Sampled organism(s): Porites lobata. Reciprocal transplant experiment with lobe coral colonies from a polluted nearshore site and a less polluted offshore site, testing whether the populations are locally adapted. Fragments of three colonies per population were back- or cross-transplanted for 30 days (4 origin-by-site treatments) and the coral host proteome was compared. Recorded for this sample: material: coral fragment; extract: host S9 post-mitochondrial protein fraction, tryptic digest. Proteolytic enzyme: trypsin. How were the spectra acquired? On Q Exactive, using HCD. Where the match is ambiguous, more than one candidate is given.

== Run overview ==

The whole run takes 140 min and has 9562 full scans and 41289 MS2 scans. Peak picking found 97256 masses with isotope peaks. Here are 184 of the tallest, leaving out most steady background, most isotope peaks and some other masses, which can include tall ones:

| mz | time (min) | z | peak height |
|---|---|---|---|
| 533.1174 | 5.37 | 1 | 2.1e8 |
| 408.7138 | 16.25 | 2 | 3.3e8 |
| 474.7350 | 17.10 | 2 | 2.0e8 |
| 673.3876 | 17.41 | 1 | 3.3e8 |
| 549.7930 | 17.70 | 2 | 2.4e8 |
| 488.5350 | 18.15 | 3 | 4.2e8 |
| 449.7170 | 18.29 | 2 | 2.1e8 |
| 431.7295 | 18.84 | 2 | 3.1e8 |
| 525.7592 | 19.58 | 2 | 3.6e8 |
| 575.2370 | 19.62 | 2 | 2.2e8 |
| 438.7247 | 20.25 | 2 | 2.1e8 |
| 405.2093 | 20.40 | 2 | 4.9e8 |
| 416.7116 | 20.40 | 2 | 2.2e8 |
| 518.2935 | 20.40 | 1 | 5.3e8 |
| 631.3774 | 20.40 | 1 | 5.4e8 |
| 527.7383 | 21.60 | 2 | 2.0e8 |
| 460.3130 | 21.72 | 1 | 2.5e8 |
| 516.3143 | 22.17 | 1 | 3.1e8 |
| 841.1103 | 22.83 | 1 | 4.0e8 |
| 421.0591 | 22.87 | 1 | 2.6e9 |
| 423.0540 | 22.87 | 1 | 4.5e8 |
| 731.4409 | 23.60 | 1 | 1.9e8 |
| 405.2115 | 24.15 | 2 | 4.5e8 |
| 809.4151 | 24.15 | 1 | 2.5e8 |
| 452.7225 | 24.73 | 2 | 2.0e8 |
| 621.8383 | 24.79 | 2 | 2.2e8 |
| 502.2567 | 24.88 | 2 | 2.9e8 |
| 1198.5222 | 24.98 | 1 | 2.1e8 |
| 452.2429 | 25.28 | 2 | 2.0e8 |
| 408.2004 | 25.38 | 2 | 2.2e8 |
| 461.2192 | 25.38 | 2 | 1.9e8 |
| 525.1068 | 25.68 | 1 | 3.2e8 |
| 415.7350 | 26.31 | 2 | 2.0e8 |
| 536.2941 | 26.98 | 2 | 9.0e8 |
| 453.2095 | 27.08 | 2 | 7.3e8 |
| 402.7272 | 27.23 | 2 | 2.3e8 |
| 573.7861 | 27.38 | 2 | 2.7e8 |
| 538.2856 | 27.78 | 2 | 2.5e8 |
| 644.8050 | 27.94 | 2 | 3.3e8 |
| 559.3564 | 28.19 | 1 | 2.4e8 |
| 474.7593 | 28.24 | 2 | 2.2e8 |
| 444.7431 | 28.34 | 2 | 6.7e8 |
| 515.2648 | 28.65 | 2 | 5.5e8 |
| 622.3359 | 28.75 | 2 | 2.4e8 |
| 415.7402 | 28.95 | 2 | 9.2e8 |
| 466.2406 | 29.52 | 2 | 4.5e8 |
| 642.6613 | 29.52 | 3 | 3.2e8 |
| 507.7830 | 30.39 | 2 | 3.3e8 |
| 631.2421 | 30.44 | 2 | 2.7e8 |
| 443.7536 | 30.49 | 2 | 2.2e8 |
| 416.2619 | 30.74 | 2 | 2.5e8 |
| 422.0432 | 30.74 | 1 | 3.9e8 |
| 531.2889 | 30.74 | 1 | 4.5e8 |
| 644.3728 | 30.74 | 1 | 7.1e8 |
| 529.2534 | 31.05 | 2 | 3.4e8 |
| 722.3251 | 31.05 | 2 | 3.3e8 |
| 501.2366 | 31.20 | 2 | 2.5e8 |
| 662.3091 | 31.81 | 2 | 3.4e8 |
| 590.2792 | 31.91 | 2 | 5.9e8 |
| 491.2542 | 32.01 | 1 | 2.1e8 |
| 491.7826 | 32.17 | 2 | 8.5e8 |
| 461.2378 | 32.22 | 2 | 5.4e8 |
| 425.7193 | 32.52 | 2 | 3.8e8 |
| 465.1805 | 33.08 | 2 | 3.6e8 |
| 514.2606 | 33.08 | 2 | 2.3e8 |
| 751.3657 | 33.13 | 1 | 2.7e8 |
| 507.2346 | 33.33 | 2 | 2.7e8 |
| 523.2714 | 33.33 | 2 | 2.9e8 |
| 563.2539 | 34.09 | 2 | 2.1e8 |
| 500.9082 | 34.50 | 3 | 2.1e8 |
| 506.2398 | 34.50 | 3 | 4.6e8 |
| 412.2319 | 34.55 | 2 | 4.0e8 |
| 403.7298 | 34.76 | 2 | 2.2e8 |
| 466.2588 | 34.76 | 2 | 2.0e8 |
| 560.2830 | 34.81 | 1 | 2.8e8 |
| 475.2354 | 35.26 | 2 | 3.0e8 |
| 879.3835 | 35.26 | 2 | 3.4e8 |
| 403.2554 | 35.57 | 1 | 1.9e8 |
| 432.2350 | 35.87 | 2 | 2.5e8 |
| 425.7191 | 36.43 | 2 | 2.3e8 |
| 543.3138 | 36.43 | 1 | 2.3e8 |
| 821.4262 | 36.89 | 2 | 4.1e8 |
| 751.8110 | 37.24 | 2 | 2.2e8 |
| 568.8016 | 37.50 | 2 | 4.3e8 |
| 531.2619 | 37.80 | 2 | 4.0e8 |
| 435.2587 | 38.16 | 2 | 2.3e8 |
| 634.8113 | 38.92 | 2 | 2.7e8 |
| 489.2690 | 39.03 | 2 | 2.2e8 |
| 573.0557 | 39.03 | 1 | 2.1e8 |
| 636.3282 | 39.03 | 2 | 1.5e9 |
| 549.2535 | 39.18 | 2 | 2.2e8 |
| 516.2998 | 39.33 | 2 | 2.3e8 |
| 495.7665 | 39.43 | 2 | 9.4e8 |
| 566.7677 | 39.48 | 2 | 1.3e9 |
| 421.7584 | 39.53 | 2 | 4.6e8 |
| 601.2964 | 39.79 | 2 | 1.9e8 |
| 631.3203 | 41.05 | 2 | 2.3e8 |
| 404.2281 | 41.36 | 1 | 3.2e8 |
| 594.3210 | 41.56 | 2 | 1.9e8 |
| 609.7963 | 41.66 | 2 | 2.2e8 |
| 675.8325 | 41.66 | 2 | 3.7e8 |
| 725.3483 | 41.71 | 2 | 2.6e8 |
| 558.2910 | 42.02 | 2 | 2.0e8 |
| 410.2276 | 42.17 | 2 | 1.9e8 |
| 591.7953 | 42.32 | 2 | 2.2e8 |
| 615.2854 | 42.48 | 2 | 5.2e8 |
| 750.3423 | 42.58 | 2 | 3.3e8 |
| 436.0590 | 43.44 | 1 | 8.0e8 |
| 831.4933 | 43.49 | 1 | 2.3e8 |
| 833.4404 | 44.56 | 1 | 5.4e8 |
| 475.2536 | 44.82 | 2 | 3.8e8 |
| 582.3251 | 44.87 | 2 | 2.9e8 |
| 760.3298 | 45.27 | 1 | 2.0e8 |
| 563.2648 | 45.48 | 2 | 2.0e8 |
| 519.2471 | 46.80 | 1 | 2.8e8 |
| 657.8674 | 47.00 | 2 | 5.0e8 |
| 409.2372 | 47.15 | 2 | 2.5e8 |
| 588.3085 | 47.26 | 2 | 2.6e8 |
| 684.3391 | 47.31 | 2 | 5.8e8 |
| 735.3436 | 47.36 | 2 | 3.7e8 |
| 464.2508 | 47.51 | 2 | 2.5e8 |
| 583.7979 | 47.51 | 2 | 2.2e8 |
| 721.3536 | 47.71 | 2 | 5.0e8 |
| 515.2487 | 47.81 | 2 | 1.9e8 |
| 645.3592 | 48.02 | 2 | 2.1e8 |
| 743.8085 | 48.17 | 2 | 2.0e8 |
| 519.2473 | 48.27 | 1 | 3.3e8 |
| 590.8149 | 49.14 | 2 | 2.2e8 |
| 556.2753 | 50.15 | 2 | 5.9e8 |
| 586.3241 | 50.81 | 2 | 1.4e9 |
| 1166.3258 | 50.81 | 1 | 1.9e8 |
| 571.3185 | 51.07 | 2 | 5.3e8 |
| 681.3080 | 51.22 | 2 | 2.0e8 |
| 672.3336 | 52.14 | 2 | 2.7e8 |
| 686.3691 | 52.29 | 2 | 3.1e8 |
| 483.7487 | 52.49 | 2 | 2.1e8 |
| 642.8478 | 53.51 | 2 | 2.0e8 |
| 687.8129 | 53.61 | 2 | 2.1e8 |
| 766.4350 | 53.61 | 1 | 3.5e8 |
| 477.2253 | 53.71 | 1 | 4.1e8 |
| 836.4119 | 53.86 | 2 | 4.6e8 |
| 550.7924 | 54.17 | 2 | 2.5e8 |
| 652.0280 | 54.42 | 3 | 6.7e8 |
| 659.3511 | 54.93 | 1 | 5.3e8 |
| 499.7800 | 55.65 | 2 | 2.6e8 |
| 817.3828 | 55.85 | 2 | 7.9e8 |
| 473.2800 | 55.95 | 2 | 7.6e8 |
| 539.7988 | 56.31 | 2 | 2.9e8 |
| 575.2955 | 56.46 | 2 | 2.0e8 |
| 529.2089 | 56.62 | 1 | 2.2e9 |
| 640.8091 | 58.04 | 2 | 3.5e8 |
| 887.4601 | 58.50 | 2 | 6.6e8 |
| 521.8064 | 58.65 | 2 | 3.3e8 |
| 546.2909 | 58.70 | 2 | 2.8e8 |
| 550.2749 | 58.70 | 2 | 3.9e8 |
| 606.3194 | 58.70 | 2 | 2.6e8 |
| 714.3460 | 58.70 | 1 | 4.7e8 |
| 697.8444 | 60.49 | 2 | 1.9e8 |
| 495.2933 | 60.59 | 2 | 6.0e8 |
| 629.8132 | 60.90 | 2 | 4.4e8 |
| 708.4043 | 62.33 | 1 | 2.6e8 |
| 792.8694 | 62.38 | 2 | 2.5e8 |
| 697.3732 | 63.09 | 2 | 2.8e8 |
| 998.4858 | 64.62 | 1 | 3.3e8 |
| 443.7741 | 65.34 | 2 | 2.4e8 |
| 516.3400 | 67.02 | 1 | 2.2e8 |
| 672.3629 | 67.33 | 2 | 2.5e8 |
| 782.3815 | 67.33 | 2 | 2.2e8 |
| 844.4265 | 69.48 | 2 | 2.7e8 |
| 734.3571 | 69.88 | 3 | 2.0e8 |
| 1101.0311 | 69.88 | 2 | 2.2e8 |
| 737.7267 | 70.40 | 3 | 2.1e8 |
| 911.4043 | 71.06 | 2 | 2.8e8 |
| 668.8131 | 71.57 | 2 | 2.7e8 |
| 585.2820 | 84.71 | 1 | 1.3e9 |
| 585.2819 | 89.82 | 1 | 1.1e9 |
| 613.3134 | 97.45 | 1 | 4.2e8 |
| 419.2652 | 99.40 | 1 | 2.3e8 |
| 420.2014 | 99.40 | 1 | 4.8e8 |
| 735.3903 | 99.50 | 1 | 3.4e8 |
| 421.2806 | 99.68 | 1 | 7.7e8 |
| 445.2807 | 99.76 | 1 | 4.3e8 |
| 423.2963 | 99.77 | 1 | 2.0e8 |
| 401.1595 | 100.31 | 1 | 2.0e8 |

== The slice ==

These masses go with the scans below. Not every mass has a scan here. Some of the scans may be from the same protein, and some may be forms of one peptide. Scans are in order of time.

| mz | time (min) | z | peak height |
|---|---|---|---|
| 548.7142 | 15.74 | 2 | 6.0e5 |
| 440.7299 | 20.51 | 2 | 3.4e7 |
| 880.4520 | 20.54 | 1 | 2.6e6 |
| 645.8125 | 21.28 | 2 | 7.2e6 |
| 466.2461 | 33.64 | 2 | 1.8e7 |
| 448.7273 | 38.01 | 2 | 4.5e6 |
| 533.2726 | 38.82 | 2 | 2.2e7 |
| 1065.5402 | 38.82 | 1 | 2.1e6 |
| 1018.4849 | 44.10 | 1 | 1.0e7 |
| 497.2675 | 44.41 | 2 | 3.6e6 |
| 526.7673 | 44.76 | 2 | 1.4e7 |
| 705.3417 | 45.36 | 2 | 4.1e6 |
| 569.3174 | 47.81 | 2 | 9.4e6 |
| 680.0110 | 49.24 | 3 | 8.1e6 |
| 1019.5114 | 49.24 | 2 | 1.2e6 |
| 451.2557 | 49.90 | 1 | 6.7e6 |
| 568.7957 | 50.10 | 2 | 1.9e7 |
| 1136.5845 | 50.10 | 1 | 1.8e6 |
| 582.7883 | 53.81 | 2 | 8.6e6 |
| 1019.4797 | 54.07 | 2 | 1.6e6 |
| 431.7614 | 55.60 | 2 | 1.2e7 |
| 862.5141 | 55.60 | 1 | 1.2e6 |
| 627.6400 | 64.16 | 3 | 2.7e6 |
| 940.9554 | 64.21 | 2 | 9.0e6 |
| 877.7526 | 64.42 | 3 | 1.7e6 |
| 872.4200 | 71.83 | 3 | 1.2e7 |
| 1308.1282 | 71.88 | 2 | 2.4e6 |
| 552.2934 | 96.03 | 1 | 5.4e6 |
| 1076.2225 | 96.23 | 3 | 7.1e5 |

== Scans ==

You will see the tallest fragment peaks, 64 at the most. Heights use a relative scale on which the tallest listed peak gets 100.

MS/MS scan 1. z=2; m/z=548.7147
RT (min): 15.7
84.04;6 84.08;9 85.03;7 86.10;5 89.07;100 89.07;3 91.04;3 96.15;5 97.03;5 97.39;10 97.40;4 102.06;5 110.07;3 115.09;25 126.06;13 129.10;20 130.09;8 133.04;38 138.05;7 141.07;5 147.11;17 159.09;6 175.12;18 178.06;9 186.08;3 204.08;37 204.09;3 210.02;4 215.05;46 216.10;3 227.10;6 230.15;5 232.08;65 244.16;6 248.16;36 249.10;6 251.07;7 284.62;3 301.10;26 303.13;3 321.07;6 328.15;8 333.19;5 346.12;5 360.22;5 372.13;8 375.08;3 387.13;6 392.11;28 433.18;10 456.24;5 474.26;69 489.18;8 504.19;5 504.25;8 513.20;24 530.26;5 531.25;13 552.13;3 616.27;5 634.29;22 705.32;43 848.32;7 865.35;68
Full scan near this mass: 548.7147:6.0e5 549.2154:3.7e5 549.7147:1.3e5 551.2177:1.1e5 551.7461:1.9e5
Top candidate: AC[Carbamidomethyl]C[Carbamidomethyl]AC[Carbamidomethyl]PETK (99%)
Protein: VWFA domain-containing protein (PLOB_00043247, A0ABN8PHG7)
Ions assigned: y4 (474.26) | y7 (865.35) | b2 (232.08) | y6 (705.32) | immonium C(cam) (133.04) | a2 (204.08) | y2 (248.16) | b3 (392.11) | y8++ (513.20) | y5 (634.29) | y1-H2O (129.10) | y1 (147.11) | y7++ (433.18) | immonium K-NH3 (84.08) | y1-NH3 (130.09) | int. PET (328.15) | y7-NH3 (848.32) | immonium E-H2O (84.04) | int. C[Carbamidomethyl]C[Carbamidomethyl] (321.07) | int. C[Carbamidomethyl]PE (387.13) | int. PE (227.10) | y8-H2O++ (504.19) | y4-H2O (456.24) | y5-H2O (616.27) | immonium E (102.06) | y2-H2O (230.15) | int. C[Carbamidomethyl]C[Carbamidomethyl]AC[Carbamidomethyl] (552.13)

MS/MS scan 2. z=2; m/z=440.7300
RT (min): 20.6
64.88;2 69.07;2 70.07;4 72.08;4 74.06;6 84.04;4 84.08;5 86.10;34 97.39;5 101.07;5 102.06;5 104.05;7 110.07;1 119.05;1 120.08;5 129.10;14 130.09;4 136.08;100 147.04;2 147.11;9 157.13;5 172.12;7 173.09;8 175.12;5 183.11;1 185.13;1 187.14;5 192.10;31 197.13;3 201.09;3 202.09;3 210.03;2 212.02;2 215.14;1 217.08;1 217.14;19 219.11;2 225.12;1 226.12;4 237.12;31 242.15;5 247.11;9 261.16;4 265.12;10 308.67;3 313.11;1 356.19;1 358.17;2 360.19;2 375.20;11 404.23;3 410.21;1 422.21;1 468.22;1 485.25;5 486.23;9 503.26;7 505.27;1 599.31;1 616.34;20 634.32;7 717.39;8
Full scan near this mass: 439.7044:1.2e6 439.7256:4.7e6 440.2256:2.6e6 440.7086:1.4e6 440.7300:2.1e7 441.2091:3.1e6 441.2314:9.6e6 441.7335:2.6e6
Top candidate: YTIQNNK (99%)
Protein: Aldose 1-epimerase (PLOB_00041538, A0ABN8PCU3)
Ions assigned: immonium Y (136.08) | immonium L/I (86.10) | a2 (237.12) | y5 (616.34) | y1-H2O (129.10) | y3 (375.20) | b2 (265.12) | y1 (147.11) | b2-H2O (247.11) | y4-NH3 (486.23) | y6 (717.39) | y4 (503.26) | immonium T (74.06) | immonium Q (101.07) | y4-H2O (485.25) | int. IQ (242.15) | int. TI-CO (187.14) | immonium K-NH3 (84.08) | y1-NH3 (130.09) | immonium Q-NH3 (84.04) | y2 (261.16) | y5++ (308.67) | int. TI-H2O (197.13) | y3-NH3 (358.17) | b3-H2O (360.19) | int. TI (215.14) | y5-NH3 (599.31) | int. IQN (356.19)

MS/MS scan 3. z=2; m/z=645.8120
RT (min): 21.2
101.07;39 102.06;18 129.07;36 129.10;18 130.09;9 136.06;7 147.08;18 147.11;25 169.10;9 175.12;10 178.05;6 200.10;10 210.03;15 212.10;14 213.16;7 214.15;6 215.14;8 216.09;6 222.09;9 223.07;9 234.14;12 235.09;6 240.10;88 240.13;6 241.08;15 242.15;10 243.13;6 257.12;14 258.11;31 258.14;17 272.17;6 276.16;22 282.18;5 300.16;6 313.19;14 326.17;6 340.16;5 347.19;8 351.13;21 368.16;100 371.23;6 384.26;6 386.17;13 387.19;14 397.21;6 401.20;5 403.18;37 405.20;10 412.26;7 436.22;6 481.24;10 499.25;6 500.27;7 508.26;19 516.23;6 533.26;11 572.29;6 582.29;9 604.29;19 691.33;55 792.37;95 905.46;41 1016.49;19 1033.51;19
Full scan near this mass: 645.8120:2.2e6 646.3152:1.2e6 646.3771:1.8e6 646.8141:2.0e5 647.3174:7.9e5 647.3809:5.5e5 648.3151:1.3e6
Top candidate: EQQLTSAQEEK (99%)
Protein: Importin N-terminal domain-containing protein (PLOB_00029415, A0ABN8NUB2)
Ions assigned: b3-H2O (368.16) | y7 (792.37) | b2-H2O (240.10) | y6 (691.33) | y8 (905.46) | immonium Q (101.07) | b2 (258.11) | y1 (147.11) | y2 (276.16) | y9 (1033.51) | y9-H2O++ (508.26) | y9-NH3 (1016.49) | y5 (604.29) | y1-H2O (129.10) | a1 (102.06) | y2-H2O (258.14) | b2-NH3 (241.08) | int. QQ (257.12) | y3-H2O (387.19) | b3 (386.17) | y4 (533.26) | int. QL (242.15) | b4-H2O (481.24) | y3 (405.20) | int. AQ (200.10) | b5-H2O (582.29) | y1-NH3 (130.09) | int. LT (215.14) | int. QL-CO (214.15) | y4-NH3 (516.23) | y10-H2O++ (572.29) | b4 (499.25)

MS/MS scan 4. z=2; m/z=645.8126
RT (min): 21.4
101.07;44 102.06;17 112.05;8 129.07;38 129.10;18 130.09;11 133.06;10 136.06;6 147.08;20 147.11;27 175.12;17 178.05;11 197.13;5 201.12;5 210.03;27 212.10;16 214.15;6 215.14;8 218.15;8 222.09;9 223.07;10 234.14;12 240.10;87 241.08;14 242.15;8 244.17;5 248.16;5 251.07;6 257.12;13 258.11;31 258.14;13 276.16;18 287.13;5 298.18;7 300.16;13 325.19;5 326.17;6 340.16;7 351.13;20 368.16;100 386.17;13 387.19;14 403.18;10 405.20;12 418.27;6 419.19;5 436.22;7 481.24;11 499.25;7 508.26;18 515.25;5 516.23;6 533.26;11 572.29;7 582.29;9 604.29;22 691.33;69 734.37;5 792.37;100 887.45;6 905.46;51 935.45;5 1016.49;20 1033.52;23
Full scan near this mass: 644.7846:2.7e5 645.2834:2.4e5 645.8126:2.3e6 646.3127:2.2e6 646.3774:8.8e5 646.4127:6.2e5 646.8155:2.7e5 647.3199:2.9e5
The same precursor as scan 3 and at about the same time. Shared peaks include that scan's y2, y3, y4, y5, y6, y7, y8 and y9.
Top candidate: EQQLTSAQEEK (99%)
Protein: Importin N-terminal domain-containing protein (PLOB_00029415, A0ABN8NUB2)
Ions assigned: b3-H2O (368.16) | y7 (792.37) | b2-H2O (240.10) | y6 (691.33) | y8 (905.46) | immonium Q (101.07) | b2 (258.11) | y1 (147.11) | y9 (1033.52) | y5 (604.29) | y9-NH3 (1016.49) | y1-H2O (129.10) | y9-H2O++ (508.26) | y2 (276.16) | a1 (102.06) | y3-H2O (387.19) | b2-NH3 (241.08) | int. QQ (257.12) | b3 (386.17) | y2-H2O (258.14) | y3 (405.20) | y1-NH3 (130.09) | y4 (533.26) | b4-H2O (481.24) | b5-H2O (582.29) | int. QL (242.15) | int. LT (215.14) | b4 (499.25) | y10-H2O++ (572.29) | int. QL-CO (214.15) | y4-NH3 (516.23) | y8-H2O (887.45) | y4-H2O (515.25) | int. SAQ (287.13) | int. LT-H2O (197.13)

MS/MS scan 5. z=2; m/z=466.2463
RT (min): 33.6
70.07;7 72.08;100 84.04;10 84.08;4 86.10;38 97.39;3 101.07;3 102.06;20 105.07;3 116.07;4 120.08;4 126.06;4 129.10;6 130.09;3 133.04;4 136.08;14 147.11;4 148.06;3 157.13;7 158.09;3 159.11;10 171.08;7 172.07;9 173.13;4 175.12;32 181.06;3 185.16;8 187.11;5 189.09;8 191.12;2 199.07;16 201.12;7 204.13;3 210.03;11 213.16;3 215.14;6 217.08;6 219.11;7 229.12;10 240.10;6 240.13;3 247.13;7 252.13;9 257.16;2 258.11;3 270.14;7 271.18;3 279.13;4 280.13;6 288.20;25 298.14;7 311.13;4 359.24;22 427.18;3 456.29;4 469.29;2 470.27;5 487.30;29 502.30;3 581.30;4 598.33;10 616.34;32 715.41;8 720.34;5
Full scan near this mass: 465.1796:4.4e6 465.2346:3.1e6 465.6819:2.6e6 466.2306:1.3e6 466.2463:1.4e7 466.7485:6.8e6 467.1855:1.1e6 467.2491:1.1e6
Top candidate: ESVEQAIR (98%)
Protein: NmrA-like family domain-containing protein 1 (PLOB_00039893, A0ABN8P8T0)
Ions assigned: immonium V (72.08) | immonium L/I (86.10) | y5 (616.34) | y1 (175.12) | y4 (487.30) | y2 (288.20) | y3 (359.24) | a1 (102.06) | b2-H2O (199.07) | y5-H2O (598.33) | immonium E-H2O (84.04) | int. VE (229.12) | int. SV-CO (159.11) | y6 (715.41) | a2 (189.09) | int. VE-CO (201.12) | b3-H2O (298.14) | int. EQ-H2O (240.10) | b2 (217.08) | y4-NH3 (470.27) | int. SV (187.11) | immonium Q (101.07) | y2-NH3 (271.18) | int. EQ (258.11) | y1-NH3 (158.09) | b4-H2O (427.18) | y4-H2O (469.29)

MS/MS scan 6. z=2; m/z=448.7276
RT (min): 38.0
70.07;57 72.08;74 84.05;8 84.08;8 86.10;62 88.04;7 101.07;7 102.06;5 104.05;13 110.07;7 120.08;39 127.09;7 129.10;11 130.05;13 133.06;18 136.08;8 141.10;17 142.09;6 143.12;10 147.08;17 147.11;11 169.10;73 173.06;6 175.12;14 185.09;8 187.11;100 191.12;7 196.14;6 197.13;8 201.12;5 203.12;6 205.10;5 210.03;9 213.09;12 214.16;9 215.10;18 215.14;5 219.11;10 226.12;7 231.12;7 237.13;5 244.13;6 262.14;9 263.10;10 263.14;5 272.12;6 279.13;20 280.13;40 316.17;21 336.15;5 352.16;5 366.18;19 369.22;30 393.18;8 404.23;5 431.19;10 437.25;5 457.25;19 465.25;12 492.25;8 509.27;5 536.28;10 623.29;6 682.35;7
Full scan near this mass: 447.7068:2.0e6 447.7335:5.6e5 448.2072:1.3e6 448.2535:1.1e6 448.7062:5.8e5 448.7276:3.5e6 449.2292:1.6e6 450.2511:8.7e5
Top candidate: unassigned

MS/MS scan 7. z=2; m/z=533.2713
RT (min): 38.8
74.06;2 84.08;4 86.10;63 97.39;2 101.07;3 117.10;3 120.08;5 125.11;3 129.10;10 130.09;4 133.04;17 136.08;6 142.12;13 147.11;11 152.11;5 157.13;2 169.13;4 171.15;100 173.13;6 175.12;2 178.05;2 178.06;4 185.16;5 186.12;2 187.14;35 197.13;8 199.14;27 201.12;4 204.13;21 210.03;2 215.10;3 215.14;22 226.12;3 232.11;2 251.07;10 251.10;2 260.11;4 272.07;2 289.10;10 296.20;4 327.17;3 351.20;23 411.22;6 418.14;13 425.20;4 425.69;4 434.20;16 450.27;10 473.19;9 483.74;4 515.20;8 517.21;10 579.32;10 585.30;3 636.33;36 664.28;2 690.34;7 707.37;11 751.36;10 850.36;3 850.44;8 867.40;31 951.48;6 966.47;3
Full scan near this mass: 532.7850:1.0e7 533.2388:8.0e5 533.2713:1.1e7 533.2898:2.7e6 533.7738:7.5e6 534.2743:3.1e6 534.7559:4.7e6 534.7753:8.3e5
Top candidate: VVC[Carbamidomethyl]QEVFGK (90%)
Protein: Aldose 1-epimerase (PLOB_00041538, A0ABN8PCU3)
Ions assigned: a2 (171.15) | y7 (867.40) | b2 (199.14) | y3 (351.20) | y2 (204.13) | immonium C(cam) (133.04) | y7++ (434.20) | int. C[Carbamidomethyl]QE (418.14) | y1 (147.11) | y6 (707.37) | y1-H2O (129.10) | int. VC[Carbamidomethyl]QE (517.21) | int. C[Carbamidomethyl]Q (289.10) | y5 (579.32) | y4 (450.27) | y6-NH3 (690.34) | immonium F (120.08) | y7-NH3++ (425.69) | y1-NH3 (130.09) | y7-H2O++ (425.20) | int. VC[Carbamidomethyl] (260.11) | y8++ (483.74) | immonium K-NH3 (84.08) | y8 (966.47) | immonium Q (101.07) | int. VC[Carbamidomethyl]-CO (232.11) | y2-H2O (186.12)
Probable co-eluting peptide: LTVDPQTYK (2+), giving b2 (215.14) | y3 (411.22) | y5 (636.33) | y6 (751.36) | y8 (951.48)

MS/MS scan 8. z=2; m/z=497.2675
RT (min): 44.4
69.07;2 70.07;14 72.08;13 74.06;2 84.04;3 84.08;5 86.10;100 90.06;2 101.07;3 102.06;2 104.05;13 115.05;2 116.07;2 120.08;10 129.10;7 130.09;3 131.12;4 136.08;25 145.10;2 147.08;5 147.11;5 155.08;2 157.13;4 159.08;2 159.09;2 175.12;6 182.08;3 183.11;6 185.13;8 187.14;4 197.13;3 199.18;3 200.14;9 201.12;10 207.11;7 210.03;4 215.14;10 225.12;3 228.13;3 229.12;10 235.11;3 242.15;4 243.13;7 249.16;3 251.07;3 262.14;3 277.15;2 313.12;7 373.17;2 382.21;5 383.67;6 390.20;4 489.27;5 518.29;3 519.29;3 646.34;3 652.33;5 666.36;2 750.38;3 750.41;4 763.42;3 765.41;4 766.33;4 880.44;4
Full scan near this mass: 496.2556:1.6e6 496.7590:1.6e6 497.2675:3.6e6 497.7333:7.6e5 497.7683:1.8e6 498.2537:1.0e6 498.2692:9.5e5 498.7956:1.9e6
Top candidate: IDLYVQDK (99%)
Protein: Sortilin-related receptor (PLOB_00004097, A0ABN8Q9S5)
Ions assigned: immonium L/I (86.10) | immonium Y (136.08) | immonium V (72.08) | a2 (201.12) | b2 (229.12) | int. VQ-CO (200.14) | y1-H2O (129.10) | immonium K-NH3 (84.08) | y5 (652.33) | y4 (489.27) | y1 (147.11) | y6 (765.41) | y7 (880.44) | y3 (390.20) | int. LY-CO (249.16) | immonium Q-NH3 (84.04) | int. VQ (228.13) | y1-NH3 (130.09) | immonium Q (101.07) | y2 (262.14) | int. LY (277.15) | y3-NH3 (373.17)

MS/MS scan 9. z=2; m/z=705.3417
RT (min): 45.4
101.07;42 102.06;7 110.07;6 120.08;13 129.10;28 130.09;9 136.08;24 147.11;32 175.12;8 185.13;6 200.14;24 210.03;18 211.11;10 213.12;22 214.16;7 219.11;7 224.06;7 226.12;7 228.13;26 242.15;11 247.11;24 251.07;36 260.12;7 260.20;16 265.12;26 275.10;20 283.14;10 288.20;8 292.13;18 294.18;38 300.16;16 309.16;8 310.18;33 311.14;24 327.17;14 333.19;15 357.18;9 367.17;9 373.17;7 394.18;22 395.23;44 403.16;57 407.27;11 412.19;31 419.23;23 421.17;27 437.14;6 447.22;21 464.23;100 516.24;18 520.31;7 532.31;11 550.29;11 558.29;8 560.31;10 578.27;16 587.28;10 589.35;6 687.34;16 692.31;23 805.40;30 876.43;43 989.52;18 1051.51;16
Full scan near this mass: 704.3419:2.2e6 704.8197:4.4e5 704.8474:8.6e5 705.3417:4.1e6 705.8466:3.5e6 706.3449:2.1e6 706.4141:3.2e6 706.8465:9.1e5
Top candidate: EYQLAINNPPNH (99%)
Protein: Aldose 1-epimerase (PLOB_00041538, A0ABN8PCU3)
Ions assigned: y4 (464.23) | b3-H2O (403.16) | y8 (876.43) | immonium Q (101.07) | y7 (805.40) | b3 (421.17) | a2 (265.12) | immonium Y (136.08) | y6 (692.31) | b2-H2O (275.10) | b4-H2O (516.24) | y9 (989.52) | y5 (578.27) | b5-H2O (587.28) | y3 (367.17) | int. NPP (309.16) | a1 (102.06) | immonium H (110.07)

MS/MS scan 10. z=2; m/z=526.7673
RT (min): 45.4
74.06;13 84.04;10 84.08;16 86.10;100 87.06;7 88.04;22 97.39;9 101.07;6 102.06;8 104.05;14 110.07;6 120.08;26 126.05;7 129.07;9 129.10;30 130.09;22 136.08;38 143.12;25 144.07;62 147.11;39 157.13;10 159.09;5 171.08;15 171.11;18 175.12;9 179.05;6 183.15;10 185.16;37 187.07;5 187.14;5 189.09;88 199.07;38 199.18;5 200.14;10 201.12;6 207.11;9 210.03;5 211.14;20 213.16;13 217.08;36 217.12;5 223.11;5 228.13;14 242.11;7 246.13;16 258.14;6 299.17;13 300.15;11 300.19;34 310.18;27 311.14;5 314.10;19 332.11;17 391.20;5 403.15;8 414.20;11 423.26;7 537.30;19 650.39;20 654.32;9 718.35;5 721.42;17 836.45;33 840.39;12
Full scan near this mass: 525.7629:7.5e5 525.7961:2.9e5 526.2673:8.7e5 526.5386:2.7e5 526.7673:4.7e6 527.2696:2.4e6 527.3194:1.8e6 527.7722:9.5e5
Top candidate: DTDAINLYK (99%)
Protein: Importin N-terminal domain-containing protein (PLOB_00029415, A0ABN8NUB2)
Ions assigned: immonium L/I (86.10) | a2 (189.09) | y1 (147.11) | b2-H2O (199.07) | immonium Y (136.08) | b2 (217.08) | y7 (836.45) | y1-H2O (129.10) | y2 (310.18) | y1-NH3 (130.09) | a1 (88.04) | y5 (650.39) | b3-H2O (314.10) | y4 (537.30) | b3 (332.11) | y6 (721.42) | immonium K-NH3 (84.08) | int. IN (228.13) | immonium T (74.06) | int. AIN (299.17) | int. DAIN (414.20) | int. DAI (300.15) | int. IN-CO (200.14) | b4 (403.15) | immonium N (87.06) | y3 (423.26) | int. NLY (391.20) | int. DA (187.07)

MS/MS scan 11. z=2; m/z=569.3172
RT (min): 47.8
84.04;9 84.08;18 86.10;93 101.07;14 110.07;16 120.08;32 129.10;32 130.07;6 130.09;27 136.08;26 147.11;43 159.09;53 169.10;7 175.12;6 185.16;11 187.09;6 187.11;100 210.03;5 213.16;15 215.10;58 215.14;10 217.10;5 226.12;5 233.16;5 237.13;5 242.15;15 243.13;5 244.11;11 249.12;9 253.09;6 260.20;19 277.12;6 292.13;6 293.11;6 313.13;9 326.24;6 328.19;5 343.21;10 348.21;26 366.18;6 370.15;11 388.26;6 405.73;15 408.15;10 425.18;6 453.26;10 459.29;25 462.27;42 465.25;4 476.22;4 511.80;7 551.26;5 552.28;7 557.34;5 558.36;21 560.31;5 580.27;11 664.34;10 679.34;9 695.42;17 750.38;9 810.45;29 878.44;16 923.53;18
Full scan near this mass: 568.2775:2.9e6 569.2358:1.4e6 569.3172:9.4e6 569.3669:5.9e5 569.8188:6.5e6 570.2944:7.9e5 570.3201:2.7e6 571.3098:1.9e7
Top candidate: DVLDHVAQIK (99%)
Protein: Aldose 1-epimerase (PLOB_00041538, A0ABN8PCU3)
Ions assigned: a2 (187.11) | immonium L/I (86.10) | b2 (215.10) | y1 (147.11) | y8++ (462.27) | y1-H2O (129.10) | y7 (810.45) | y1-NH3 (130.09) | y6++ (348.21) | y4 (459.29) | y5 (558.36) | y2 (260.20) | y8 (923.53) | immonium K-NH3 (84.08) | y6 (695.42) | b8 (878.44) | immonium H (110.07) | int. QI (242.15) | int. VL (213.16) | y7++ (405.73) | immonium Q (101.07) | b5 (580.27) | int. VL-CO (185.16) | y8-H2O++ (453.26) | b6 (679.34) | b7 (750.38) | immonium Q-NH3 (84.04) | y9++ (511.80) | a5 (552.28) | int. DH (253.09) | y3 (388.26) | int. LDH (366.18) | b3 (328.19) | p-H2O++ (560.31) | int. HV (237.13) | int. VLDH (465.25)

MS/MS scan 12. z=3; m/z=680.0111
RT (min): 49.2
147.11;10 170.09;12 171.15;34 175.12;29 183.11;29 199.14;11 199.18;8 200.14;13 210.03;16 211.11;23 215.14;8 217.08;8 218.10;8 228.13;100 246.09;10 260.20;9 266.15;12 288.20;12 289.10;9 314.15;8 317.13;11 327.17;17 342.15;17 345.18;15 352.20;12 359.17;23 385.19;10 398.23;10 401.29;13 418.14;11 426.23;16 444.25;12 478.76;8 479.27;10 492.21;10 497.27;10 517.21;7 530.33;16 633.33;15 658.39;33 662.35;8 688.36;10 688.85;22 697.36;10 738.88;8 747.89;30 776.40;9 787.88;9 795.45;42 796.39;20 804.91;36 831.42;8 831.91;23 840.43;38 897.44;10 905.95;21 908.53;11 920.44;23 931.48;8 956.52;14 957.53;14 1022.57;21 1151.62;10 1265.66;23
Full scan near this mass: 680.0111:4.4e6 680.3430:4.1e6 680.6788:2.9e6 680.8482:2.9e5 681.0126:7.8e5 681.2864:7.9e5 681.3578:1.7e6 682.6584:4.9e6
Against scan 7, this peptide measures about 972.48 Da heavier. Shared peaks include that scan's b2 and y1. Moved by the same mass, divided by the ion's charge: that scan's y7++ to 920.44 (y16++ here).
Top candidate: VVC[Carbamidomethyl]QEVFGKTETGEDVIK (90%)
Protein: Aldose 1-epimerase (PLOB_00041538, A0ABN8PCU3)
Ions assigned: y15++ (840.43) | a2 (171.15) | b3 (359.17) | y15-NH3++ (831.91) | y16++ (920.44) | b2 (199.14) | y1 (147.11) | y14++ (776.40) | y2 (260.20) | y15-H2O++ (831.42) | y12++ (662.35)

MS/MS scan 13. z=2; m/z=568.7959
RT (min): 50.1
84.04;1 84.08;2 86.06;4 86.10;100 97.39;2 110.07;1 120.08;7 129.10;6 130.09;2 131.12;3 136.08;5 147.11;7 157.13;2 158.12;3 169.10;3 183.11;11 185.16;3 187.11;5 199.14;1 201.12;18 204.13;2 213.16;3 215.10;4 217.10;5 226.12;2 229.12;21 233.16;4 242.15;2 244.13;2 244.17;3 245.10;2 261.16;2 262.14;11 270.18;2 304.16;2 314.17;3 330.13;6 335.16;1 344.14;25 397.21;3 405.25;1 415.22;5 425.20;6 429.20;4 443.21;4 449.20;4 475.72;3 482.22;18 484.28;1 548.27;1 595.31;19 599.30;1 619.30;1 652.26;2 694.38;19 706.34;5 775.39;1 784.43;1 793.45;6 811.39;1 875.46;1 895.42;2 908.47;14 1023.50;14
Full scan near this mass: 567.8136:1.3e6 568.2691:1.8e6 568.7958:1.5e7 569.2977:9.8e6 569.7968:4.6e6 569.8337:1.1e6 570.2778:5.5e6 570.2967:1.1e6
Top candidate: IDDVVLGYDK (99%)
Protein: Aldose 1-epimerase (PLOB_00041538, A0ABN8PCU3)
Ions assigned: immonium L/I (86.10) | b3 (344.14) | b2 (229.12) | y6 (694.38) | y5 (595.31) | y4 (482.22) | a2 (201.12) | y9 (1023.50) | y8 (908.47) | y2 (262.14) | y1 (147.11) | y3 (425.20) | y1-H2O (129.10) | int. DDV (330.13) | y7 (793.45) | immonium Y (136.08) | a4 (415.22) | int. DV-CO (187.11) | int. DV (215.10) | int. LGYD (449.20) | int. DDVV (429.20) | b4 (443.21) | int. VL (213.16) | int. VL-CO (185.16) | int. DVV (314.17) | y2-H2O (244.13) | y1-NH3 (130.09) | immonium K-NH3 (84.08) | int. VLG (270.18) | int. VV (199.14)

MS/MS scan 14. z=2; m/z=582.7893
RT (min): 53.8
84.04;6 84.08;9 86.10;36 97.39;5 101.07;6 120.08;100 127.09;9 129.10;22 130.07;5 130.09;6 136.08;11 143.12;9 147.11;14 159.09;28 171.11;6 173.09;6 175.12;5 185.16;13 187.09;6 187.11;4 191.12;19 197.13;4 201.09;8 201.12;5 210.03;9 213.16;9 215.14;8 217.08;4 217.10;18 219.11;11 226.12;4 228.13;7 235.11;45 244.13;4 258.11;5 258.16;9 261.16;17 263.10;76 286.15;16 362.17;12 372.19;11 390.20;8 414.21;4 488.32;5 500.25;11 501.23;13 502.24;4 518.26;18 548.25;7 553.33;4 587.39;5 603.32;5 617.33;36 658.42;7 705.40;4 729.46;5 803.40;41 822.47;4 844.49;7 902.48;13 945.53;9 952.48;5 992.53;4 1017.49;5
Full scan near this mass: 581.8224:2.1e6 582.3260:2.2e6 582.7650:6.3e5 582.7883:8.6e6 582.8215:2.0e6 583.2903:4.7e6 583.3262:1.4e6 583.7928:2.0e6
Top candidate: FDVWVQENK (99%)
Protein: NmrA-like family domain-containing protein 1 (PLOB_00039893, A0ABN8P8T0)
Ions assigned: immonium F (120.08) | b2 (263.10) | a2 (235.11) | y6 (803.40) | y5 (617.33) | immonium W (159.09) | y1-H2O (129.10) | y4 (518.26) | y2 (261.16) | int. VW (286.15) | y1 (147.11) | y4-NH3 (501.23) | y7 (902.48) | b3 (362.17) | y4-H2O (500.25) | y3-H2O (372.19) | immonium K-NH3 (84.08) | int. VW-CO (258.16) | y3 (390.20) | int. VQ (228.13) | b4 (548.25) | immonium E-H2O (84.04) | y1-NH3 (130.09) | immonium Q (101.07) | y8 (1017.49) | int. QE (258.11) | y2-NH3 (244.13) | int. WVQ (414.21)

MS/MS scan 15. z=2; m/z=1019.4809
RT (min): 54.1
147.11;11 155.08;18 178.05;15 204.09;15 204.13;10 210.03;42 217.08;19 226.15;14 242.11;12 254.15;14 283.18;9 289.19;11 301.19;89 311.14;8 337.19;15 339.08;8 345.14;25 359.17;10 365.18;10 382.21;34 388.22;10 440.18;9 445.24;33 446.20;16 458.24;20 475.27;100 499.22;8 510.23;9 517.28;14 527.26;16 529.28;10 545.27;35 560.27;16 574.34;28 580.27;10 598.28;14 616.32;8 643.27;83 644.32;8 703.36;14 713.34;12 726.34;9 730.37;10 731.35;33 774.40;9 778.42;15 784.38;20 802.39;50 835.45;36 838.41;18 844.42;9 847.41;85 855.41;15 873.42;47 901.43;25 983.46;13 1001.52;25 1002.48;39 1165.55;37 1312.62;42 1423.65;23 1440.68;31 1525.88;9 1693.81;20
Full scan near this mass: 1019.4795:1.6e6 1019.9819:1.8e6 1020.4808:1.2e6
Top candidate: TDQPGVQFYTGNGLDGSPGK (99%)
Protein: Aldose 1-epimerase (PLOB_00041538, A0ABN8PCU3)
Ions assigned: y3 (301.19) | y17++ (847.41) | y13 (1312.62) | y11 (1002.48) | y12 (1165.55) | int. QPGV (382.21) | y5 (445.24) | y14 (1440.68) | b3 (345.14) | y10 (901.43) | y14-NH3 (1423.65) | y17 (1693.81) | b2 (217.08) | int. PG (155.08) | y17-H2O++ (838.41) | y6 (560.27) | int. PGV (254.15) | b6 (598.28) | int. GSP (242.11) | y1 (147.11) | b6-H2O (580.27) | y8 (730.37) | y2 (204.13) | int. PGVQF (529.28) | y4 (388.22) | y3-H2O (283.18) | b7 (726.34) | y9 (844.42) | b5 (499.22)

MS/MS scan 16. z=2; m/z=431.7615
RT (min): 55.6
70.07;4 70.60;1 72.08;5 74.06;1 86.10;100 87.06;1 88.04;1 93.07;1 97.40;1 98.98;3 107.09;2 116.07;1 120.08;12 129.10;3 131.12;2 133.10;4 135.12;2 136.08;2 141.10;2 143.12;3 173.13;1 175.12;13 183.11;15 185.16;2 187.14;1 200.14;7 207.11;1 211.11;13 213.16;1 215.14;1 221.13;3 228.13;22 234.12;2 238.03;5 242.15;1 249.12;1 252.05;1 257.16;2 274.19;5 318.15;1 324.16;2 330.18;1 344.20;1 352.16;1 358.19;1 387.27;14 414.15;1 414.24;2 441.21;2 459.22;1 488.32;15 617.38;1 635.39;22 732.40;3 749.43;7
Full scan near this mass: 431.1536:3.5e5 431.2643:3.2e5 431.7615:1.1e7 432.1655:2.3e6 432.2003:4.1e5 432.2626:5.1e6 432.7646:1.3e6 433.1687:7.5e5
Top candidate: LNFTIVR (99%)
Protein: NmrA-like family domain-containing protein 1 (PLOB_00039893, A0ABN8P8T0)
Ions assigned: immonium L/I (86.10) | y5 (635.39) | b2 (228.13) | y4 (488.32) | y3 (387.27) | y1 (175.12) | b2-NH3 (211.11) | immonium F (120.08) | a2 (200.14) | y6 (749.43) | immonium V (72.08) | y2 (274.19) | int. FT-CO (221.13) | y6-NH3 (732.40) | y2-NH3 (257.16) | int. IV-CO (185.16) | y5-H2O (617.38) | int. FT (249.12) | immonium N (87.06) | int. TI (215.14) | int. TI-CO (187.14) | b4-NH3 (459.22) | int. IV (213.16) | immonium T (74.06)

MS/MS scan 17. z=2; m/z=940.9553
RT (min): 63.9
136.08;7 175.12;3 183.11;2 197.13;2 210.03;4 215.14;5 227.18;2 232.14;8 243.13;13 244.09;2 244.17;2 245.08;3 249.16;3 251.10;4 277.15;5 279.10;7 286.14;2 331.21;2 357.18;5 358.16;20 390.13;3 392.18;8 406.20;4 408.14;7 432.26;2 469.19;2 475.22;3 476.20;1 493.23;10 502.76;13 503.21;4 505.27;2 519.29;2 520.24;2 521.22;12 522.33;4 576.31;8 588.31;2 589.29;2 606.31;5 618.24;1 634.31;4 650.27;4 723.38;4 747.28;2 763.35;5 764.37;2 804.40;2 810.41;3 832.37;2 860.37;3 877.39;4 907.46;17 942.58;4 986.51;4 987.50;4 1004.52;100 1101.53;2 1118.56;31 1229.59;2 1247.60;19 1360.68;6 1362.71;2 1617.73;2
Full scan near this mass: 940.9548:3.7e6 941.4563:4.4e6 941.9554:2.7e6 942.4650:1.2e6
Top candidate: LEDYLENPPSFGSTVGR (99%)
Protein: Aldose 1-epimerase (PLOB_00041538, A0ABN8PCU3)
Ions assigned: y10 (1004.52) | y11 (1118.56) | b3 (358.16) | y12 (1247.60) | y9 (907.46) | y10++ (502.76) | b2 (243.13) | b4 (521.22) | a4 (493.23) | y6 (576.31) | y2 (232.14) | int. DYL (392.18) | int. DY (279.10) | immonium Y (136.08) | int. EDY (408.14) | y13 (1360.68) | int. YL (277.15) | b6 (763.35) | a2 (215.14) | a5 (606.31) | int. LEN (357.18) | b5 (634.31) | b4-H2O (503.21) | b7 (877.39) | int. YLE (406.20) | int. DY-CO (251.10) | y10-H2O (986.51) | y7 (723.38) | y10-NH3 (987.50) | y8 (810.41) | int. YL-CO (249.16) | b7-NH3 (860.37) | y1 (175.12) | int. EDY-H2O (390.13) | int. ED (245.08) | y12-H2O (1229.59) | y4 (432.26) | y5 (519.29) | y11-NH3 (1101.53) | y3 (331.21) | int. YLEN (520.24) | int. EN (244.09)

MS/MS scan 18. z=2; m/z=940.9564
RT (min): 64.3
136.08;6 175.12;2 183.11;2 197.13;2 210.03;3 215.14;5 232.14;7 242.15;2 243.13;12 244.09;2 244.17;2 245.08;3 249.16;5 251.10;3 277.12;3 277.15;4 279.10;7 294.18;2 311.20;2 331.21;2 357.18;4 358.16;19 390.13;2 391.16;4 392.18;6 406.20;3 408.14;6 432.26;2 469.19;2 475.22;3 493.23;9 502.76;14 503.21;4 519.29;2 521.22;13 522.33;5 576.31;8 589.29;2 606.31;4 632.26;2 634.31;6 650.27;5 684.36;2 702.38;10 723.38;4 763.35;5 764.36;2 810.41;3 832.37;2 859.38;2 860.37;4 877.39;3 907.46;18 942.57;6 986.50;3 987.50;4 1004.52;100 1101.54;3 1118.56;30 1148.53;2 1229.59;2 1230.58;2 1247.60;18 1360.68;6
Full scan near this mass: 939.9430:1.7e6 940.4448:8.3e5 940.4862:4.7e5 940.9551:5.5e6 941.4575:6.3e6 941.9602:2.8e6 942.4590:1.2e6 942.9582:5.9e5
The same precursor as scan 17 and at about the same time. The peaks in common include scan 17's y7, y8, y9, y10, y10++, y11, y12 and y13.
Top candidate: LEDYLENPPSFGSTVGR (99%)
Protein: Aldose 1-epimerase (PLOB_00041538, A0ABN8PCU3)
Ions assigned: y10 (1004.52) | y11 (1118.56) | b3 (358.16) | y12 (1247.60) | y9 (907.46) | y10++ (502.76) | b4 (521.22) | b2 (243.13) | a4 (493.23) | y6 (576.31) | int. DY (279.10) | y2 (232.14) | int. EDY (408.14) | int. DYL (392.18) | immonium Y (136.08) | y13 (1360.68) | b5 (634.31) | b6 (763.35) | int. YL-CO (249.16) | a2 (215.14) | int. LEN (357.18) | int. YL (277.15) | a5 (606.31) | y7 (723.38) | b4-H2O (503.21) | b7-NH3 (860.37) | y10-NH3 (987.50) | b7 (877.39) | int. DY-CO (251.10) | y8 (810.41) | int. YLE (406.20) | y10-H2O (986.50) | int. ED (245.08) | y11-NH3 (1101.54) | int. EDY-H2O (390.13) | y1 (175.12) | y12-NH3 (1230.58) | y12-H2O (1229.59) | y3 (331.21) | y5 (519.29) | int. EN (244.09) | y4 (432.26) | b7-H2O (859.38)

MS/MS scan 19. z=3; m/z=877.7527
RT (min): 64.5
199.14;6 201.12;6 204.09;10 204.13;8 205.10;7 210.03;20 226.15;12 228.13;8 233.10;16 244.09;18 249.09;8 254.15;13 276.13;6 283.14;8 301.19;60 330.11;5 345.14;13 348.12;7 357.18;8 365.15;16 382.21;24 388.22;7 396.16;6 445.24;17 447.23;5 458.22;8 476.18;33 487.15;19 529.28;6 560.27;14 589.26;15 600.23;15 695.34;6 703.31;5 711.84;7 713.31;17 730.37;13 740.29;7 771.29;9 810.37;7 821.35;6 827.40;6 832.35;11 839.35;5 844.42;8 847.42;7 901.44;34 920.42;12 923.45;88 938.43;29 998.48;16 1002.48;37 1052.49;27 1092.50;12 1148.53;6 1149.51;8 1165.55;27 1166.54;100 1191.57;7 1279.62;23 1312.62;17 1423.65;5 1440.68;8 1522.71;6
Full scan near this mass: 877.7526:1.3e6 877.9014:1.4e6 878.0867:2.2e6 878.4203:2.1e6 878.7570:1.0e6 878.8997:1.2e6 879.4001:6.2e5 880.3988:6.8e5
Against scan 15, the neutral mass is about 593.29 Da heavier. Shared peaks include that scan's y8, y9, y10, y11, y12, y13, y14 and y17++. Moved by the same mass: that scan's b2 to 810.37 (b7 here), b3 to 938.43 (b8 here), b5 to 1092.50 (b10 here), b6 to 1191.57 (b11 here).
Top candidate: VVTM[Oxidation]FTDQPGVQFYTGNGLDGSPGK (99%)
Protein: Aldose 1-epimerase (PLOB_00041538, A0ABN8PCU3)
Ions assigned: y22++ (1166.54) | y3 (301.19) | y11 (1002.48) | y10 (901.44) | b8 (938.43) | y12 (1165.55) | int. QPGV (382.21) | int. DQ (244.09) | y13 (1312.62) | y5 (445.24) | y6 (560.27) | y8 (730.37) | int. TDQ (345.14) | int. PGV (254.15) | b8-H2O (920.42) | b10 (1092.50) | y2 (204.13) | int. TM[Oxidation] (249.09) | y14 (1440.68) | int. VQ (228.13) | y8-NH3++ (357.18) | y9 (844.42) | b7 (810.37) | b11 (1191.57) | y17++ (847.42) | y14-H2O++ (711.84) | y4 (388.22) | b6 (695.34) | b2 (199.14) | y12-NH3 (1148.53) | int. VT (201.12) | int. PGVQF (529.28) | int. TM[Oxidation]F (396.16) | y15-NH3 (1522.71) | int. QF (276.13) | b4 (447.23) | y14-NH3 (1423.65)

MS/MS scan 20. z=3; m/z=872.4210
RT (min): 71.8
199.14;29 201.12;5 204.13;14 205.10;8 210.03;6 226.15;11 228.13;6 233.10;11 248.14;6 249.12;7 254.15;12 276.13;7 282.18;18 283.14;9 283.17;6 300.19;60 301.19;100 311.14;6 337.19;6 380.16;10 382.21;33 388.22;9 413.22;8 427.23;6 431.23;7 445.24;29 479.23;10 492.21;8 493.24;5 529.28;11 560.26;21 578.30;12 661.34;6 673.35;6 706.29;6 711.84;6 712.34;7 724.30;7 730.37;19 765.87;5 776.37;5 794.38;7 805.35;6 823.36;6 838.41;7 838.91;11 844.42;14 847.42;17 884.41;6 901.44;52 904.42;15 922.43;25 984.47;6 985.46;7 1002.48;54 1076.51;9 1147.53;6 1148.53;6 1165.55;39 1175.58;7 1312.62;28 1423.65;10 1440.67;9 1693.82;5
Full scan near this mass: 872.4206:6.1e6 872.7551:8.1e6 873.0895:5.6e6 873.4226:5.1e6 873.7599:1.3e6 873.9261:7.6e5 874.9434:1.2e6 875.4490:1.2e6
Relative to scan 19, the neutral mass is about 16.00 Da lighter. Shared peaks include scan 19's y8, y9, y10, y11, y12, y13, y14 and y17++. Moved by the same mass: scan 19's b4 to 431.23, b7 to 794.38, b8 to 922.43, b10 to 1076.51, b11 to 1175.58.
Top candidate: VVTMFTDQPGVQFYTGNGLDGSPGK (99%)
Protein: Aldose 1-epimerase (PLOB_00041538, A0ABN8PCU3)
Ions assigned: y3 (301.19) | b3 (300.19) | y11 (1002.48) | y10 (901.44) | y12 (1165.55) | int. QPGV (382.21) | y5 (445.24) | b2 (199.14) | y13 (1312.62) | b8 (922.43) | y6 (560.26) | y8 (730.37) | b3-H2O (282.18) | y17++ (847.42) | b8-H2O (904.42) | y9 (844.42) | y2 (204.13) | int. PGV (254.15) | b5 (578.30) | int. PGVQF (529.28) | int. TM (233.10) | y17-NH3++ (838.91) | y14-NH3 (1423.65) | int. TMF (380.16) | int. VTMF (479.23) | b10 (1076.51) | y14 (1440.67) | y4 (388.22) | int. FY-CO (283.14) | b4-H2O (413.22) | int. FTDQ (492.21) | int. TM-CO (205.10) | b7 (794.38) | y11-NH3 (985.46) | y17-H2O++ (838.41) | y14-H2O++ iso1 (712.34) | int. QF (276.13) | b11 (1175.58) | int. FT (249.12) | b4 (431.23) | int. QF-CO (248.14) | y7 (673.35) | y5-H2O (427.23) | b6-H2O (661.34) | y14-H2O++ (711.84) | y10-NH3 (884.41) | y11-H2O (984.47) | y12-NH3 (1148.53) | y12-H2O (1147.53) | int. VQ (228.13) | y3-H2O (283.17) | int. FY (311.14) | y17 (1693.82) | int. VT (201.12) | b7-H2O (776.37)

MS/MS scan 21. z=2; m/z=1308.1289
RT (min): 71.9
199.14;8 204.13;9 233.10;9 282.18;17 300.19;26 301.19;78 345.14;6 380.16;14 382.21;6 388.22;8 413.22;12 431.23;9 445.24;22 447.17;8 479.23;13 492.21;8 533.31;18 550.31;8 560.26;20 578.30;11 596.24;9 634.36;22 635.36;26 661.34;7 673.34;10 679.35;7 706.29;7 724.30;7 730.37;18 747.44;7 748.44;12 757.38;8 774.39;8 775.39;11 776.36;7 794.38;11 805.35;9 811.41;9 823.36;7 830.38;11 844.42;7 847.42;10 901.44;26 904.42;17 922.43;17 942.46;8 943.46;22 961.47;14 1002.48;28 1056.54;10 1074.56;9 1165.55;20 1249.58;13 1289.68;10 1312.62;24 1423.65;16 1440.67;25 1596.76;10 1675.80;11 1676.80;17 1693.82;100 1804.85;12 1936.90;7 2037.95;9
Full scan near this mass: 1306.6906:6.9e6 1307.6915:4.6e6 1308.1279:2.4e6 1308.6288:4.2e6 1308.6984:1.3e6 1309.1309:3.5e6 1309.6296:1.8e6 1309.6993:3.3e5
The same neutral mass as scan 20, at another charge and at about the same time. Recurring here: that scan's y9, y10, y11, y12, y13, y14, y17 and y17++.
Top candidate: VVTMFTDQPGVQFYTGNGLDGSPGK (99%)
Protein: Aldose 1-epimerase (PLOB_00041538, A0ABN8PCU3)
Ions assigned: y17 (1693.82) | y3 (301.19) | y11 (1002.48) | y10 (901.44) | b3 (300.19) | y14 (1440.67) | y13 (1312.62) | y5 (445.24) | y12 (1165.55) | y8 (730.37) | y17-NH3 (1676.80) | b8 (922.43) | b8-H2O (904.42) | b3-H2O (282.18) | y14-NH3 (1423.65) | int. TMF (380.16) | int. VTMF (479.23) | y24-H2O++ (1249.58) | b4-H2O (413.22) | y18-NH3 (1804.85) | b5 (578.30) | y17-H2O (1675.80) | b7 (794.38) | y16 (1596.76) | y17++ (847.42) | b4 (431.23) | int. TM (233.10) | y2 (204.13) | y20 (2037.95) | y4 (388.22) | int. FTDQ (492.21) | b2 (199.14) | a5 (550.31) | y9 (844.42) | y19 (1936.90) | b7-H2O (776.36) | b6-H2O (661.34) | b6 (679.35) | int. QPGV (382.21) | int. TDQ (345.14)

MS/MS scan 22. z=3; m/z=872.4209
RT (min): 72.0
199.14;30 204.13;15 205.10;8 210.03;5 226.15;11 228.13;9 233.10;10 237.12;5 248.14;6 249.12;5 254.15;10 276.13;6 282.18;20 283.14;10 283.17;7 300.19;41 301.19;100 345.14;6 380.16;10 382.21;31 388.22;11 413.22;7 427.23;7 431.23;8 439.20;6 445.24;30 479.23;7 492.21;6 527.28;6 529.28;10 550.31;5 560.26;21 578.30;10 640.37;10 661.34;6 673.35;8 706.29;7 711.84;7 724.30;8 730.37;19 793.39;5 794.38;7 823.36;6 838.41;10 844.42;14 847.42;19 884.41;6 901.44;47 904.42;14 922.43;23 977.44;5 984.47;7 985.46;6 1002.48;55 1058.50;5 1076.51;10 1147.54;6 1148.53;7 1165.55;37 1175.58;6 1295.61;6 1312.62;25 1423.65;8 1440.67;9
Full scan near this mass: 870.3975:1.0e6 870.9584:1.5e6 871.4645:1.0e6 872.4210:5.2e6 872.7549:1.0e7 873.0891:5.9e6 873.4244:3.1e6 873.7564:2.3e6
The same precursor as scan 20 and at about the same time. The peaks in common include that scan's y8, y9, y10, y11, y12, y13, y14 and y17++.
Top candidate: VVTMFTDQPGVQFYTGNGLDGSPGK (99%)
Protein: Aldose 1-epimerase (PLOB_00041538, A0ABN8PCU3)
Ions assigned: y3 (301.19) | y11 (1002.48) | y10 (901.44) | b3 (300.19) | y12 (1165.55) | int. QPGV (382.21) | b2 (199.14) | y5 (445.24) | y13 (1312.62) | b8 (922.43) | y6 (560.26) | b3-H2O (282.18) | y8 (730.37) | y17++ (847.42) | y2 (204.13) | b8-H2O (904.42) | y9 (844.42) | y4 (388.22) | y17-H2O++ (838.41) | b10 (1076.51) | int. TMF (380.16) | int. PGVQF (529.28) | int. TM (233.10) | int. PGV (254.15) | b5 (578.30) | y14 (1440.67) | int. VQ (228.13) | y7 (673.35) | b4 (431.23) | y14-NH3 (1423.65) | int. TM-CO (205.10) | y14-H2O++ (711.84) | y11-H2O (984.47) | b7 (794.38) | y3-H2O (283.17) | b4-H2O (413.22) | y5-H2O (427.23) | int. VTMF (479.23) | y12-H2O iso1 (1148.53) | y11-NH3 (985.46) | int. QF-CO (248.14) | int. FTDQ (492.21) | b11 (1175.58) | b6-H2O (661.34) | y12-H2O (1147.54) | int. TDQ (345.14) | int. QF (276.13) | int. QFY (439.20) | y10-NH3 (884.41) | int. FT (249.12) | b10-H2O (1058.50) | a5 (550.31)

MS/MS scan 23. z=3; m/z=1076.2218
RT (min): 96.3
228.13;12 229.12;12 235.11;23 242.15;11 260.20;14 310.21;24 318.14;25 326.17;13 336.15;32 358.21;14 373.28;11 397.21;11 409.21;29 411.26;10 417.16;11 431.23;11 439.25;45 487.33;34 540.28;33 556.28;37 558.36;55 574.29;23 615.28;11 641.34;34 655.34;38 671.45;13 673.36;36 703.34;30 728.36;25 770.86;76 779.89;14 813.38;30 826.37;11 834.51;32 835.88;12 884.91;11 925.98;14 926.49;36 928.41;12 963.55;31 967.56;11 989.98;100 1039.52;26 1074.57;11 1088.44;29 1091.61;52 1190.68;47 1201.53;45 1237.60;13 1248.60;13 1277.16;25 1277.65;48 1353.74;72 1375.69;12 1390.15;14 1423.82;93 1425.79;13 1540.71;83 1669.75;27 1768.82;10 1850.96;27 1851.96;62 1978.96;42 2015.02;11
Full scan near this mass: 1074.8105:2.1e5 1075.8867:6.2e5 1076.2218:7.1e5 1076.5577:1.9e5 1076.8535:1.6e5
Top candidate: VSEPLFPAGSVQYPSNQAYVQEYIANLLK picked at isotope +1 (80%) / VSEPLFPAGSVQYPSN[Deamidated]QAYVQEYIANLLK (5%)
Either deamidation, or the instrument picked a heavier isotope.
Protein: Importin N-terminal domain-containing protein (PLOB_00029415, A0ABN8NUB2)
Ions assigned (best match): y11 (1353.74) | y16 iso1 (1851.96) | y5 (558.36) | y9 (1091.61) | y23++ iso1 (1277.65) | y10 (1190.68) | b6-H2O (655.34) | y16++ iso1 (926.49) | b6 (673.36) | y4 (487.33) | int. PAGSVQ (540.28) | y7 (834.51) | y8 (963.55) | y16 (1850.96) | y23++ (1277.16) | int. PLF (358.21) | y2 (260.20) | y16++ (925.98) | y6 (671.45) | b13 (1375.69) | y3 (373.28)

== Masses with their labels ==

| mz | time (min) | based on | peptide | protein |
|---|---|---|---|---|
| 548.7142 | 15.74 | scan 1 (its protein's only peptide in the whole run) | AC[Carbamidomethyl]C[Carbamidomethyl]AC[Carbamidomethyl]PETK | VWFA domain-containing protein (A0ABN8PHG7) (rests on one peptide) |
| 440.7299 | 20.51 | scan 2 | YTIQNNK | Aldose 1-epimerase (A0ABN8PCU3) |
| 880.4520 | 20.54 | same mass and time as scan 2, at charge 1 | YTIQNNK | Aldose 1-epimerase (A0ABN8PCU3) |
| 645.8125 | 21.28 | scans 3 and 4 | EQQLTSAQEEK | Importin N-terminal domain-containing protein (A0ABN8NUB2) |
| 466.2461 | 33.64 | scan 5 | ESVEQAIR | NmrA-like family domain-containing protein 1 (A0ABN8P8T0) |
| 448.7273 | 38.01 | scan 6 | unlabelled | - |
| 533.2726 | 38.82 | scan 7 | VVC[Carbamidomethyl]QEVFGK | Aldose 1-epimerase (A0ABN8PCU3) |
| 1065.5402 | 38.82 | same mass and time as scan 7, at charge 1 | VVC[Carbamidomethyl]QEVFGK | Aldose 1-epimerase (A0ABN8PCU3) |
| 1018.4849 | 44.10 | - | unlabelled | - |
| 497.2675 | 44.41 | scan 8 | IDLYVQDK | Sortilin-related receptor (A0ABN8Q9S5) |
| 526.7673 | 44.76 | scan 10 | DTDAINLYK | Importin N-terminal domain-containing protein (A0ABN8NUB2) |
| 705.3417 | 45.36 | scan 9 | EYQLAINNPPNH | Aldose 1-epimerase (A0ABN8PCU3) |
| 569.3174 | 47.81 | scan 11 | DVLDHVAQIK | Aldose 1-epimerase (A0ABN8PCU3) |
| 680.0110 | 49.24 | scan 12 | VVC[Carbamidomethyl]QEVFGKTETGEDVIK | Aldose 1-epimerase (A0ABN8PCU3) |
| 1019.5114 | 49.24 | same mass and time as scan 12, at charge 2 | VVC[Carbamidomethyl]QEVFGKTETGEDVIK | Aldose 1-epimerase (A0ABN8PCU3) |
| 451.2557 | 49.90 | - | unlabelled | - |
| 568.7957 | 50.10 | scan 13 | IDDVVLGYDK | Aldose 1-epimerase (A0ABN8PCU3) |
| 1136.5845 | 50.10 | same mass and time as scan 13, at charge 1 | IDDVVLGYDK | Aldose 1-epimerase (A0ABN8PCU3) |
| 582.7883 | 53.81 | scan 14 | FDVWVQENK | NmrA-like family domain-containing protein 1 (A0ABN8P8T0) |
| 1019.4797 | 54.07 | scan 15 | TDQPGVQFYTGNGLDGSPGK | Aldose 1-epimerase (A0ABN8PCU3) |
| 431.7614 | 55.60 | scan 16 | LNFTIVR | NmrA-like family domain-containing protein 1 (A0ABN8P8T0) |
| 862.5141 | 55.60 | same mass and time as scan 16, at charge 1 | LNFTIVR | NmrA-like family domain-containing protein 1 (A0ABN8P8T0) |
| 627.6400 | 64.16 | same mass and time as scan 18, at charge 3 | LEDYLENPPSFGSTVGR | Aldose 1-epimerase (A0ABN8PCU3) |
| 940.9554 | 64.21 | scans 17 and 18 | LEDYLENPPSFGSTVGR | Aldose 1-epimerase (A0ABN8PCU3) |
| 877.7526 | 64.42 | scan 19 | VVTM[Oxidation]FTDQPGVQFYTGNGLDGSPGK | Aldose 1-epimerase (A0ABN8PCU3) |
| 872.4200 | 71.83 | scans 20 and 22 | VVTMFTDQPGVQFYTGNGLDGSPGK | Aldose 1-epimerase (A0ABN8PCU3) |
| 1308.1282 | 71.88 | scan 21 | VVTMFTDQPGVQFYTGNGLDGSPGK | Aldose 1-epimerase (A0ABN8PCU3) |
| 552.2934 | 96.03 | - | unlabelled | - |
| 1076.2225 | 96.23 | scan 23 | VSEPLFPAGSVQYPSNQAYVQEYIANLLK picked at isotope +1 (uncertain) | Importin N-terminal domain-containing protein (A0ABN8NUB2) |

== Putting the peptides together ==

- Scans 2, 7, 9, 11, 12, 13, 15, 17, 18, 19, 20, 21 and 22: 9 peptides of Aldose 1-epimerase (PLOB_00041538, A0ABN8PCU3). These scans cover residues 2-26, 51-77, 93-104, 189-198 and 267-291 of its 341 residues.
- Scans 3, 4, 10 and 23: 3 peptides of Importin N-terminal domain-containing protein (PLOB_00029415, A0ABN8NUB2). These scans cover residues 445-453, 955-983 and 1039-1049 of its 1071 residues.
- Scans 5, 14 and 16: 3 peptides of NmrA-like family domain-containing protein 1 (PLOB_00039893, A0ABN8P8T0). These scans cover residues 66-73, 150-156 and 291-299 of its 314 residues.